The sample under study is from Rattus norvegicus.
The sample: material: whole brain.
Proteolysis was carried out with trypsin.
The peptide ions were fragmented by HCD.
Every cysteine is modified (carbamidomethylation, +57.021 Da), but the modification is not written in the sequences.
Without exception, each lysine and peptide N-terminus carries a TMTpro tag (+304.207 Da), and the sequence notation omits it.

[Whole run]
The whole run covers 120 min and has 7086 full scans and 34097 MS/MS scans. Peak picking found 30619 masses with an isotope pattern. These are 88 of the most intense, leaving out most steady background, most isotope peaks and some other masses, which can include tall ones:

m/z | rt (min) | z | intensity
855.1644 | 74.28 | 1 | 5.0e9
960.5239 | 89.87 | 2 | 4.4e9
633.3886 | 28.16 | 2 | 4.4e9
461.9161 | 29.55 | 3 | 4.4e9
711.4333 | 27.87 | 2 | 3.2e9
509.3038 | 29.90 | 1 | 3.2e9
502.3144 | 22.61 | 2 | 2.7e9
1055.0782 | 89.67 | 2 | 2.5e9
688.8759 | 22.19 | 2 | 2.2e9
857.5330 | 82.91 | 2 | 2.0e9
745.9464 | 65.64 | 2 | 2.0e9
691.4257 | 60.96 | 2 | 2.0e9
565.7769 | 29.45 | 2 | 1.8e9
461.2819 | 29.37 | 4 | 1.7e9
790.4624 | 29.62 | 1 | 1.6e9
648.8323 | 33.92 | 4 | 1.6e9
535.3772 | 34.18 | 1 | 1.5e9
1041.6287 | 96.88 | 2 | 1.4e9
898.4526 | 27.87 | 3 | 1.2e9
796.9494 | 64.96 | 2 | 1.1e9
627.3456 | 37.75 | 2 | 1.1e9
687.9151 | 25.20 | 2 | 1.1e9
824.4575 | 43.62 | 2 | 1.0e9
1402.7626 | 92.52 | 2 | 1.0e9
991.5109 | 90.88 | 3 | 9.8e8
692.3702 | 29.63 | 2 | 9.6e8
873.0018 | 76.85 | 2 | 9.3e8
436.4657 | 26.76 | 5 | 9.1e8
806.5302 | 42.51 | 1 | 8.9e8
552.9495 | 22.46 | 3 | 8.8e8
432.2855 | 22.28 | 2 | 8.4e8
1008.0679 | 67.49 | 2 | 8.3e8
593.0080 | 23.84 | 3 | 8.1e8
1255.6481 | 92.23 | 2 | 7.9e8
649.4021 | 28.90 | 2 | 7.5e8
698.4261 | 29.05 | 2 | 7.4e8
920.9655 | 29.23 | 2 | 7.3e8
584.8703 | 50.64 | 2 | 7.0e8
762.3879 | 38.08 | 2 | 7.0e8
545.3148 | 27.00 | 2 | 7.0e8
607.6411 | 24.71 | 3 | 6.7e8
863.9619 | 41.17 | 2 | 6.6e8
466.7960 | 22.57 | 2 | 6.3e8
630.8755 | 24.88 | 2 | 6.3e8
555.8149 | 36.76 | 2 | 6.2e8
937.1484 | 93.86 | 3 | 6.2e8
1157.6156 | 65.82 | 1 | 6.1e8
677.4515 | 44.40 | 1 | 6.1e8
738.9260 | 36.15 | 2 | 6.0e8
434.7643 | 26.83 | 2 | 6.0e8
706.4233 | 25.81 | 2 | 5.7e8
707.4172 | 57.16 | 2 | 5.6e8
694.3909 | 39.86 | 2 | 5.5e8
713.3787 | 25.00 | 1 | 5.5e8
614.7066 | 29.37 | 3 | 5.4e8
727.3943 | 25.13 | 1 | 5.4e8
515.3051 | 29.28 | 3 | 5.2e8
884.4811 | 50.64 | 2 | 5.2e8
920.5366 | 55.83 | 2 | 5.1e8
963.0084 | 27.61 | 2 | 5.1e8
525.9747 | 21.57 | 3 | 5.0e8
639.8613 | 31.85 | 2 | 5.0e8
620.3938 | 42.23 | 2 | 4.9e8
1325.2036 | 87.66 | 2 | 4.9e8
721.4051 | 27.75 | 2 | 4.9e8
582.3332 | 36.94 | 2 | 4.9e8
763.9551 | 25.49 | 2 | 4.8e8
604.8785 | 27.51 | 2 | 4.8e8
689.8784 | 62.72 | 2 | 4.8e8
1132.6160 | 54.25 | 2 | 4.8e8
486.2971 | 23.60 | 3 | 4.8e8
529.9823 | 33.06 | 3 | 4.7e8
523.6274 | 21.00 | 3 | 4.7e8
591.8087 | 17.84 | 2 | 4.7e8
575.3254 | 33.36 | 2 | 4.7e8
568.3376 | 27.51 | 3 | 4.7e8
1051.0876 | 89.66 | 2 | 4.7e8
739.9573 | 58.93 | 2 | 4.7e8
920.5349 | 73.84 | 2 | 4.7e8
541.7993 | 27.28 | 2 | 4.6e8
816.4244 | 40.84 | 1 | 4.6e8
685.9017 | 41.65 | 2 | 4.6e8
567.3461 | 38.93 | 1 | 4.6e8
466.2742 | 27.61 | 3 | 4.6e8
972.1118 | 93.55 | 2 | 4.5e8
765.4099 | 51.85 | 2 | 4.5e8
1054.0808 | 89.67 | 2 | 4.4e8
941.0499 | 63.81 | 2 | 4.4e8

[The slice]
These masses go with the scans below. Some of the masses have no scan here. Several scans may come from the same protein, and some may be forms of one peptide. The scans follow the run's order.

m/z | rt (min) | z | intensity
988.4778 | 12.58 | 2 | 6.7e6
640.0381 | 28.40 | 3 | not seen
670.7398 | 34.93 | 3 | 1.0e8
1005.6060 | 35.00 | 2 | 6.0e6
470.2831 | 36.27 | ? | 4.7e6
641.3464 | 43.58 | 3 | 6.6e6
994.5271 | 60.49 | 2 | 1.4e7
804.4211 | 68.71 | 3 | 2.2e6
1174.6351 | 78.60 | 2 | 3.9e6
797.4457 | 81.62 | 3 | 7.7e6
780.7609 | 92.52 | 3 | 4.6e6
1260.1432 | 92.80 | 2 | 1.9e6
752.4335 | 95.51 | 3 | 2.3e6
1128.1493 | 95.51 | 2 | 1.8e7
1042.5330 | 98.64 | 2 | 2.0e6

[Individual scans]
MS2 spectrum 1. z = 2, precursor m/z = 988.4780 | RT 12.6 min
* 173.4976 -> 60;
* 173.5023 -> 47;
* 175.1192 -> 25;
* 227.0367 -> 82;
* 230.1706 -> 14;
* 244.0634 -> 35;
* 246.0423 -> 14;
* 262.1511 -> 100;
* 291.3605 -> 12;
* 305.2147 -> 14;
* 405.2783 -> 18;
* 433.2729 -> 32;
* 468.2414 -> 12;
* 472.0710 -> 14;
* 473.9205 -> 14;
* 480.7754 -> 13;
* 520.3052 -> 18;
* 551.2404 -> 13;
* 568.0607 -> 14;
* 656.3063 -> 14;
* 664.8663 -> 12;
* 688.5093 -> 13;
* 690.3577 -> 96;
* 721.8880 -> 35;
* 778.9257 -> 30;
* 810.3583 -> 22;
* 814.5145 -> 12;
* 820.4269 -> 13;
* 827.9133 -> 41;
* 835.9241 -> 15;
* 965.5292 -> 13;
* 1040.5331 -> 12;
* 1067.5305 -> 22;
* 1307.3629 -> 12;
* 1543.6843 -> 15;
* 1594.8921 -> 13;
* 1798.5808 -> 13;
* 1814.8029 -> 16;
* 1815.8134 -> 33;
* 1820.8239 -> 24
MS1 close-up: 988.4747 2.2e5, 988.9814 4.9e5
Peak labels:
- y1, 175.1192
- y2, 262.1511
- intact tag, 305.2147
- a1, 405.2783
- b1, 433.2729
- b2, 520.3052
- y5, 551.2404
- y8, 810.3583
- b8, 1067.5305
- y16, 1543.6843
Possible identities:
#1 QSSGSTTNVASTSSDSR (90%)
Source protein: Cytoplasmic linker associated protein 1 (Clasp1, F1LNQ9)

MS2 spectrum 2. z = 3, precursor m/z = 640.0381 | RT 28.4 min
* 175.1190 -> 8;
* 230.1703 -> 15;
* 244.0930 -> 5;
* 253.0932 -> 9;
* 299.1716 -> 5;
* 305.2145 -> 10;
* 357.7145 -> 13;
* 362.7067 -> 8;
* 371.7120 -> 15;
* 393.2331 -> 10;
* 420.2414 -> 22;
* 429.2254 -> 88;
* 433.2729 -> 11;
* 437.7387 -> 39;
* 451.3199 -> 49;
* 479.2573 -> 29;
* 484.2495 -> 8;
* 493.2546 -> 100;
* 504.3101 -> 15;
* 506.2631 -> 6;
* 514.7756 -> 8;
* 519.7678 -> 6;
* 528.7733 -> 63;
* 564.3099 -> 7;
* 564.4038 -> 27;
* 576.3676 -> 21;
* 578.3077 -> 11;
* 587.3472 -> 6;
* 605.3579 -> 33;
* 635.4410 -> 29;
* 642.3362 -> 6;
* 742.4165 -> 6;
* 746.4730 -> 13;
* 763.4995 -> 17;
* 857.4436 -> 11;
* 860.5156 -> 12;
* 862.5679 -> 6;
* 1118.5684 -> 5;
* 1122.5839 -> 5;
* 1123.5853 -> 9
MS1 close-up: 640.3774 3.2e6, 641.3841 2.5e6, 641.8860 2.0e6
Peak labels:
- internal-DQ, 244.0930
- internal-HD, 253.0932
- internal-QAV, 299.1716
- intact tag, 305.2145
- b4-H2O++, 362.7067
- b4++, 371.7120
- b5++, 429.2254
- b1, 433.2729
- y1, 451.3199
- b6-H2O++, 484.2495
- b6++, 493.2546
- b2, 504.3101
- b7-H2O++, 519.7678
- b7++, 528.7733
- y2, 564.4038
- b8++, 578.3077
- b3-H2O, 587.3472
- b3, 605.3579
- y3, 635.4410
- b9++, 642.3362
- b4, 742.4165
- y4-NH3, 746.4730
- y4, 763.4995
- b5, 857.4436
- y5, 862.5679
Possible identities:
#1 QATHDQAVQALK (99%)
Source protein: Beta-2-syntrophin (Sntb2, D3ZMX6)

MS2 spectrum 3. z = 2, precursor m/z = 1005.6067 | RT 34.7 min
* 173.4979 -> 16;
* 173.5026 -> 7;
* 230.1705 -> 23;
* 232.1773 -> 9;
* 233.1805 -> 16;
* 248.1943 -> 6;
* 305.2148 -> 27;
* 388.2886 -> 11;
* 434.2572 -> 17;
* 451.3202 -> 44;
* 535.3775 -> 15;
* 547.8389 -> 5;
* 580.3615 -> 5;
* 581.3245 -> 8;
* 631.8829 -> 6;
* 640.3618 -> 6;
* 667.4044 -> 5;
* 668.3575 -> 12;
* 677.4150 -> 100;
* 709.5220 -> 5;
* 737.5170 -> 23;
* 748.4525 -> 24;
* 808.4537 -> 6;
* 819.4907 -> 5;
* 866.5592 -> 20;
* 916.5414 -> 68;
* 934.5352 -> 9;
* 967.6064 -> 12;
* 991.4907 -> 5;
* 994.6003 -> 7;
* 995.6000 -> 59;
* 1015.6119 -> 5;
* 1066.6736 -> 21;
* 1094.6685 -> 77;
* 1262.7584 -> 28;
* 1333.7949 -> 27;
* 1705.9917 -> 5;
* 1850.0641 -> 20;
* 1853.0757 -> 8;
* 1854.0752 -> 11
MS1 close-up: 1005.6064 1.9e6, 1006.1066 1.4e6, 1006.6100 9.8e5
Peak labels:
- intact tag, 305.2148
- y1, 451.3202
- y2, 580.3615
- b6++, 631.8829
- b7++, 667.4044
- y3, 677.4150
- a1, 709.5220
- b1, 737.5170
- y4, 748.4525
- y5, 819.4907
- b2, 866.5592
- y6, 916.5414
- a3, 967.6064
- b3, 995.6000
- y7, 1015.6119
- a4, 1066.6736
- b4, 1094.6685
- b6, 1262.7584
- b7, 1333.7949
Possible identities:
#1 KEEVPAAPEK (99%)
Source protein: Neurofilament heavy polypeptide (Nefh, P16884)

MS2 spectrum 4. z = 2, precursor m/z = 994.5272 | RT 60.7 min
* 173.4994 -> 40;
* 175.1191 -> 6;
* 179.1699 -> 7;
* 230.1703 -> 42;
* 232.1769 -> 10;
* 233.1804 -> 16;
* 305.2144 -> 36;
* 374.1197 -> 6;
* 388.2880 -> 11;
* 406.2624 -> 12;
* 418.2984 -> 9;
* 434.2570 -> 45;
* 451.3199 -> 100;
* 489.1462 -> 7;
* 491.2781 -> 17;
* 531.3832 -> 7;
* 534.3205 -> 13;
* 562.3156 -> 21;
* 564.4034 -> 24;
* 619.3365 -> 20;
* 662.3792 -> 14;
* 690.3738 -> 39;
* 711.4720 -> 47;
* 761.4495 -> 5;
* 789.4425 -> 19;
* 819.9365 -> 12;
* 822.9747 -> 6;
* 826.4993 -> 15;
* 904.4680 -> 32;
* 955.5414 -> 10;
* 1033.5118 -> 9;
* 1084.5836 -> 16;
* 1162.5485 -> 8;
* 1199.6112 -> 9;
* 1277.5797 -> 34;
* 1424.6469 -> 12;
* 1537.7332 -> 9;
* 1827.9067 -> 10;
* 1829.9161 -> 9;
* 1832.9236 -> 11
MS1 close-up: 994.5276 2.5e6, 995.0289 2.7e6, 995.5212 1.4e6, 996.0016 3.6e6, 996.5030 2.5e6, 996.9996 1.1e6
Peak labels:
- intact tag, 305.2144
- internal-DEE, 374.1197
- a1, 406.2624
- b1, 434.2570
- y1, 451.3199
- internal-DEED, 489.1462
- b2, 491.2781
- a3, 534.3205
- b3, 562.3156
- y2, 564.4034
- b4, 619.3365
- a5, 662.3792
- b5, 690.3738
- y3, 711.4720
- a6, 761.4495
- b6, 789.4425
- y4, 826.4993
- b7, 904.4680
- y5, 955.5414
- b8, 1033.5118
- y6, 1084.5836
- b9, 1162.5485
- y7, 1199.6112
- b10, 1277.5797
- b11, 1424.6469
- b12, 1537.7332
Possible identities:
#1 EGAGAVDEEDFIK (99%)
Source protein: Cytoplasmic linker associated protein 1 (Clasp1, F1LNQ9)

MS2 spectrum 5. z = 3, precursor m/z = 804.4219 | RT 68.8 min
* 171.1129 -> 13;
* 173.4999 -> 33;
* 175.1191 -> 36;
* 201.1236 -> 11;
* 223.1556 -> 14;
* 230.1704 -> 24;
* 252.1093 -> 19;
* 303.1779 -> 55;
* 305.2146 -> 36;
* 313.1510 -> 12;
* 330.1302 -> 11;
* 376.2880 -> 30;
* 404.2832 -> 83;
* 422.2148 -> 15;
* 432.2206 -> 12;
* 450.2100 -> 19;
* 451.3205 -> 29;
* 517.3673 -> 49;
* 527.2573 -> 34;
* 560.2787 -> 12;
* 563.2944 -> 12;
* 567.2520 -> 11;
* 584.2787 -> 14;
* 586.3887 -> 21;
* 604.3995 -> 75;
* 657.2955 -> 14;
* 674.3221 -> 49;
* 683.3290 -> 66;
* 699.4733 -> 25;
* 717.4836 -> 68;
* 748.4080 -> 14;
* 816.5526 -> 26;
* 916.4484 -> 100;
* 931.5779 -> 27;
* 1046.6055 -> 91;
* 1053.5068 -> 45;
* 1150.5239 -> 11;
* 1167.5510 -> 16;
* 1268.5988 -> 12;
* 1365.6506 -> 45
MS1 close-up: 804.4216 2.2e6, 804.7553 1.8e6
Peak labels:
- y1, 175.1191
- internal-LS, 201.1236
- internal-NH, 252.1093
- y2, 303.1779
- intact tag, 305.2146
- internal-PTN, 313.1510
- internal-VDD, 330.1302
- a1, 376.2880
- b1, 404.2832
- y3, 432.2206
- y7-NH3++, 450.2100
- b2, 517.3673
- y8++, 527.2573
- y4, 560.2787
- internal-PTNHI, 563.2944
- y9++, 584.2787
- b3-H2O, 586.3887
- b3, 604.3995
- y5-NH3, 657.2955
- y5, 674.3221
- y11++, 683.3290
- b4-H2O, 699.4733
- b4, 717.4836
- b11++, 748.4080
- b5, 816.5526
- y7, 916.4484
- b6, 931.5779
- b7, 1046.6055
- y8, 1053.5068
- y9-NH3, 1150.5239
- y9, 1167.5510
- y10, 1268.5988
- y11, 1365.6506
Possible identities:
#1 VLSLVDDPTNHIENQEQR (99%)
Source protein: Large ribosomal subunit protein mL37 (Mrpl37, Q6AXT0)

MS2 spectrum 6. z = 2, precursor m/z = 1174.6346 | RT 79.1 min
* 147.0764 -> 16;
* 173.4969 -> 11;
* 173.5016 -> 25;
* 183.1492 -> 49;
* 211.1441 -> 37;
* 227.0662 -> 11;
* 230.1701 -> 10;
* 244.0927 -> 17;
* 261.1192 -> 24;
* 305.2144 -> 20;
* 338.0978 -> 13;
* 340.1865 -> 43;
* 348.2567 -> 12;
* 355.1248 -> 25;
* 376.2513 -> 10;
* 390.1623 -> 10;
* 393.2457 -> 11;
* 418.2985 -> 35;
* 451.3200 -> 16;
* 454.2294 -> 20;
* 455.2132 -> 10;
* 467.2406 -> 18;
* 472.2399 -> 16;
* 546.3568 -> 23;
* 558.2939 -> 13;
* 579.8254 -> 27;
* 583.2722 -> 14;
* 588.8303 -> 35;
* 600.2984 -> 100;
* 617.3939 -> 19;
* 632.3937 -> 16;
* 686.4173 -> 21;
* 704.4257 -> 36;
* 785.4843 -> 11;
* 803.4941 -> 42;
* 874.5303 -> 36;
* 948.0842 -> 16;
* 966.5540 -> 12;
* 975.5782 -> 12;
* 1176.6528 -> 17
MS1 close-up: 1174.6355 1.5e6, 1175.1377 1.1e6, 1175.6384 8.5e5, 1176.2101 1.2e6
Peak labels:
- y1, 147.0764
- internal-PL-CO, 183.1492
- internal-PL, 211.1441
- y2-NH3, 244.0927
- y2, 261.1192
- intact tag, 305.2144
- internal-PLE, 340.1865
- y3, 390.1623
- b1, 418.2985
- internal-PLEN, 454.2294
- b2, 546.3568
- y5-NH3, 583.2722
- y5, 600.2984
- b3, 617.3939
- b4-H2O, 686.4173
- b4, 704.4257
- b5-H2O, 785.4843
- b5, 803.4941
- b6, 874.5303
- b7, 975.5782
- b9, 1176.6528
Possible identities:
#1 IQASVATNSIASTTVPLENQ (99%)
Source protein: Apolipoprotein E (Apoe, P02650)

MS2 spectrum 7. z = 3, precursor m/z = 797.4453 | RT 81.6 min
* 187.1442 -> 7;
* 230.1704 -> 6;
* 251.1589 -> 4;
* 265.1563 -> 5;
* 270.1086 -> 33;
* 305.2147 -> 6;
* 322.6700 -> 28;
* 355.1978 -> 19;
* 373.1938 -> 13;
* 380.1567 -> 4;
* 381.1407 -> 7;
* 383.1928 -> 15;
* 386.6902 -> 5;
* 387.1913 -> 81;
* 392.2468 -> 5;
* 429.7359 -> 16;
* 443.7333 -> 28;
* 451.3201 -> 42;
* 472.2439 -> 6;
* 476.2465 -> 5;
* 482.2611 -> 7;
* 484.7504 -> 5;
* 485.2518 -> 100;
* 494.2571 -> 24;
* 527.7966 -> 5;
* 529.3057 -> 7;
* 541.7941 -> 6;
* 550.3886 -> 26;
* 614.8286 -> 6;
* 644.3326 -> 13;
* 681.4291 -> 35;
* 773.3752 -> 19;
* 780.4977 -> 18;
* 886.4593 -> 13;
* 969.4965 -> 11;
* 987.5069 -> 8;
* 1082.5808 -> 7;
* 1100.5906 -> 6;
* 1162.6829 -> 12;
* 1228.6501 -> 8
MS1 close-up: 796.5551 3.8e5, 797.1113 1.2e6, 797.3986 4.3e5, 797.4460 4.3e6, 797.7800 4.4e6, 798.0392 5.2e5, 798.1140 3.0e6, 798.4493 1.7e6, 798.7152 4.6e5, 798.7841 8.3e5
Peak labels:
- b2++, 265.1563
- internal-PGD, 270.1086
- intact tag, 305.2147
- b3++, 322.6700
- internal-PGDI, 383.1928
- b4++, 387.1913
- b1, 392.2468
- b5++, 443.7333
- y1, 451.3201
- internal-PGDIV, 482.2611
- b6-H2O++, 485.2518
- b6++, 494.2571
- b2, 529.3057
- b7-H2O++, 541.7941
- y2, 550.3886
- b8++, 614.8286
- b3, 644.3326
- y3, 681.4291
- b4, 773.3752
- y4, 780.4977
- b5, 886.4593
- b6-H2O, 969.4965
- b6, 987.5069
- b7-H2O, 1082.5808
- b7, 1100.5906
- y8, 1162.6829
- b8, 1228.6501
Possible identities:
#1 SHDEITIQPGDIVMVK (99%)
Source protein: a variant or close relative of Intersectin-1 (Itsn1, Q9WVE9)

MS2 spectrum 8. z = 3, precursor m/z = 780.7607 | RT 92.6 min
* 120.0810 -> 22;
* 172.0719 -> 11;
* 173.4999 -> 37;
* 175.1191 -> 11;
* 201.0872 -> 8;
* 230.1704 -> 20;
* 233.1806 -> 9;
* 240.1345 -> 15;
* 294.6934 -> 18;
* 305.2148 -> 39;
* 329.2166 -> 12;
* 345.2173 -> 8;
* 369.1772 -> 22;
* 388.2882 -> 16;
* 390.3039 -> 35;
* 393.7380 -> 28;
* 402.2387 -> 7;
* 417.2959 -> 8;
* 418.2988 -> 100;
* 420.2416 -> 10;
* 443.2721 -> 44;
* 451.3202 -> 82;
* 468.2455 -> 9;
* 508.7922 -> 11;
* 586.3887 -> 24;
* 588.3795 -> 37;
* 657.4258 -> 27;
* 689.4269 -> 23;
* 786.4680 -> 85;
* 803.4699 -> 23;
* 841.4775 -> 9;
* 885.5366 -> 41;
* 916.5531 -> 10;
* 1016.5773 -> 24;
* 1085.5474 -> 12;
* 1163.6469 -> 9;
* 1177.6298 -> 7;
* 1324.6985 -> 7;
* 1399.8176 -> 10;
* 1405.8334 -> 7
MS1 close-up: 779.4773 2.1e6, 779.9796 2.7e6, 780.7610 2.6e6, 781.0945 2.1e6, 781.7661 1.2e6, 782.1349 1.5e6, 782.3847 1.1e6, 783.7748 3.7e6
Peak labels:
- imm. F, 120.0810
- internal-AE, 201.0872
- internal-PAA, 240.1345
- y2++, 294.6934
- intact tag, 305.2148
- y3++, 345.2173
- internal-PAAE, 369.1772
- a1, 390.3039
- y4++, 402.2387
- b1, 418.2988
- y1, 451.3202
- internal-PAAEV, 468.2455
- b3, 586.3887
- y2, 588.3795
- b4, 657.4258
- y3, 689.4269
- b5, 786.4680
- y4, 803.4699
- b6, 885.5366
- y5, 916.5531
- b7, 1016.5773
- b8, 1163.6469
- y7, 1177.6298
- y8, 1324.6985
Possible identities:
#1 LPAAEVMFCTLNTHK (99%)
Source protein: PDZ domain-containing protein GIPC1 (Gipc1, Q9Z254)

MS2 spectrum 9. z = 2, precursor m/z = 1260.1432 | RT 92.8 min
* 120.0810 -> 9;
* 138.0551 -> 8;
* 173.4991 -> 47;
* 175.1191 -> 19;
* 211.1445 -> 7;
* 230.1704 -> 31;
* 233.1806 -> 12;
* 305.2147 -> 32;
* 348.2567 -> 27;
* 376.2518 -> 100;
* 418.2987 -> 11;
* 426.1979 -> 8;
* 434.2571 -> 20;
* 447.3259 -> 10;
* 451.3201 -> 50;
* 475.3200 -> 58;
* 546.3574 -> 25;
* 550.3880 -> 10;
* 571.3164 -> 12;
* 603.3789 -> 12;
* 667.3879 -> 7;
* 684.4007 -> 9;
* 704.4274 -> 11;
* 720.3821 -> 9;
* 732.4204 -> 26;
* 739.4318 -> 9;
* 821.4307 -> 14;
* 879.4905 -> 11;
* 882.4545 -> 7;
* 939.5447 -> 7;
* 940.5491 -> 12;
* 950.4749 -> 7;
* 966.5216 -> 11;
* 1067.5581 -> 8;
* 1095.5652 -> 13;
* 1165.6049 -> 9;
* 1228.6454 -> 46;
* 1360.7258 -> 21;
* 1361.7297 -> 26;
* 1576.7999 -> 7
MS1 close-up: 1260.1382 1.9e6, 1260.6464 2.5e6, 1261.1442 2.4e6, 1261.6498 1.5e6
Peak labels:
- imm. F, 120.0810
- y1, 175.1191
- intact tag, 305.2147
- a1, 348.2567
- b1, 376.2518
- a2, 447.3259
- b2, 475.3200
- b3, 546.3574
- b4, 603.3789
- a5, 704.4274
- y6-CH4SO, 720.3821
- b5, 732.4204
- y7-CH4SO, 821.4307
- b6, 879.4905
- y8-CH4SO, 950.4749
- b7, 966.5216
- b8, 1095.5652
- y12-CH4SO, 1360.7258
- y12-CH4SO 13C, 1361.7297
- y14-CH4SO, 1576.7999
Possible identities:
#1 AVAGEFSEPVTLETPAFM(+15.99)FR (90%)
Source protein: Fibronectin type III and SPRY domain-containing protein 1 (Fsd1, A0A9K3Y875)

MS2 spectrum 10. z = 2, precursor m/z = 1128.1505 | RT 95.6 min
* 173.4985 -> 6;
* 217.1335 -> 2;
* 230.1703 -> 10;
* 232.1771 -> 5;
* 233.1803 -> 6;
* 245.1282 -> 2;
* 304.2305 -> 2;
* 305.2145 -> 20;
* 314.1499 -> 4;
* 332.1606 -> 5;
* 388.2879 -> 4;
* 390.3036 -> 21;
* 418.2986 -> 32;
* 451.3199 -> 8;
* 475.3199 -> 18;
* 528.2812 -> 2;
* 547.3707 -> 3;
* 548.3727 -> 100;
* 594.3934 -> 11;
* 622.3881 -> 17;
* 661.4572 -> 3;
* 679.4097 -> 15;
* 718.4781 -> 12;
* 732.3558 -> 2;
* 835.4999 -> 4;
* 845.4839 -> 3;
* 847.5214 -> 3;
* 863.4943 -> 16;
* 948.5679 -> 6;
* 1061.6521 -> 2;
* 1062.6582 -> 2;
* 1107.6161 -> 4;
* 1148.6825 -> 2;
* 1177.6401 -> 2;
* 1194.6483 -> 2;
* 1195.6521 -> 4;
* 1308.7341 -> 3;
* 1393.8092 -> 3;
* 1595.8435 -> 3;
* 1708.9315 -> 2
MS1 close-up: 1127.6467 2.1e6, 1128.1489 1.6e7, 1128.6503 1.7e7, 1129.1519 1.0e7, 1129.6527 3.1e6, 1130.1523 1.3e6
Peak labels:
- internal-PF-CO, 217.1335
- internal-PF, 245.1282
- intact tag, 305.2145
- internal-SPF-H2O, 314.1499
- internal-SPF, 332.1606
- a1, 390.3036
- b1, 418.2986
- y1, 451.3199
- b2, 475.3199
- y2, 548.3727
- a3, 594.3934
- b3, 622.3881
- y3, 661.4572
- b4, 679.4097
- y4, 718.4781
- a6, 835.4999
- b6-H2O, 845.4839
- y5, 847.5214
- b6, 863.4943
- y6, 948.5679
- y7, 1061.6521
- y7 13C, 1062.6582
- b8, 1107.6161
- y8, 1148.6825
- b9, 1194.6483
Possible identities:
#1 IGFGPSPFSLTEGLPK (99%)
Source protein: Neurofilament heavy polypeptide (Nefh, P16884)

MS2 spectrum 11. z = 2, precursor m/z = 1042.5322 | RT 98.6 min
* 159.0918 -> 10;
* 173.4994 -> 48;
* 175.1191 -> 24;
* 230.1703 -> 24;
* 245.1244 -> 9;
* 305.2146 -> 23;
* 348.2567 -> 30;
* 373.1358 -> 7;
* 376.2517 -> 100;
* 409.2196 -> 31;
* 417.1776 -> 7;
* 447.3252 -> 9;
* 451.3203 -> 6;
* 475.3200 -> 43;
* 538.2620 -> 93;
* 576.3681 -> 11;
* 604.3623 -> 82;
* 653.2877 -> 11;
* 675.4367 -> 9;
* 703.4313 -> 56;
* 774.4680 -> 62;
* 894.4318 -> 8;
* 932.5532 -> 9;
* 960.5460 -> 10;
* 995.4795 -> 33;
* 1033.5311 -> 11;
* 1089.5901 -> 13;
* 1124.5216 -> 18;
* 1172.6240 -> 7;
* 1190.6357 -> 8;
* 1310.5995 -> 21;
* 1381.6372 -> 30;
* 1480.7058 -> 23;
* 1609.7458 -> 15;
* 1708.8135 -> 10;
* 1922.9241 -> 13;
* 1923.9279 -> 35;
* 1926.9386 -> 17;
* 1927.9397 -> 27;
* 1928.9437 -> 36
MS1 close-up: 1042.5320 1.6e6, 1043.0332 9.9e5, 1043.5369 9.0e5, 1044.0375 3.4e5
Peak labels:
- imm. W, 159.0918
- y1, 175.1191
- y2-NH3, 245.1244
- intact tag, 305.2146
- a1, 348.2567
- internal-QDE, 373.1358
- b1, 376.2517
- y3, 409.2196
- internal-WET, 417.1776
- a2, 447.3252
- b2, 475.3200
- y4, 538.2620
- a3, 576.3681
- b3, 604.3623
- y5, 653.2877
- a4, 675.4367
- b4, 703.4313
- b5, 774.4680
- y7, 894.4318
- a6, 932.5532
- b6, 960.5460
- y8, 995.4795
- parent-H2O++, 1033.5311
- b7, 1089.5901
- y9, 1124.5216
- b8-H2O, 1172.6240
- b8, 1190.6357
- y10, 1310.5995
- y11, 1381.6372
- y12, 1480.7058
- y13, 1609.7458
- y14, 1708.8135
Possible identities:
#1 AVEVAWETLQDEFSR (99%)
Source protein: Dynamin-like GTPase OPA1, mitochondrial (Opa1, Q2TA68)

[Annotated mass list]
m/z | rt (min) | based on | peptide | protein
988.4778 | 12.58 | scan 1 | QSSGSTTNVASTSSDSR | Clasp1
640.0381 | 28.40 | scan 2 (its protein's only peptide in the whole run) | QATHDQAVQALK | Sntb2 (rests on one peptide)
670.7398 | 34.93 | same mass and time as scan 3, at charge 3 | KEEVPAAPEK | Nefh
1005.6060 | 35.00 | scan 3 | KEEVPAAPEK | Nefh
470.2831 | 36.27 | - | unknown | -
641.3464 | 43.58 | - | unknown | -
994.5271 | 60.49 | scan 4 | EGAGAVDEEDFIK | Clasp1
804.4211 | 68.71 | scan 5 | VLSLVDDPTNHIENQEQR | Mrpl37
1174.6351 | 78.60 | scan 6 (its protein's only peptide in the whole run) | IQASVATNSIASTTVPLENQ | Apoe (rests on one peptide)
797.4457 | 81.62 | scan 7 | SHDEITIQPGDIVMVK | a variant or close relative of Itsn1
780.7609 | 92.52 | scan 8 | LPAAEVMFCTLNTHK | Gipc1
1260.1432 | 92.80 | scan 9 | AVAGEFSEPVTLETPAFM(+15.99)FR | Fsd1
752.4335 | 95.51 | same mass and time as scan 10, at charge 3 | IGFGPSPFSLTEGLPK | Nefh
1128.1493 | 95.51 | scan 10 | IGFGPSPFSLTEGLPK | Nefh
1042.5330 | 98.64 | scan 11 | AVEVAWETLQDEFSR | Opa1

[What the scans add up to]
- Scans 1 and 4: 2 peptides of Cytoplasmic linker associated protein 1 (Clasp1, F1LNQ9). These scans cover residues 292-304 and 653-669 of its 1578 residues.
- Scans 3 and 10: 2 peptides of Neurofilament heavy polypeptide (Nefh, P16884). These scans cover residues 409-424 and 993-1002 of its 1072 residues.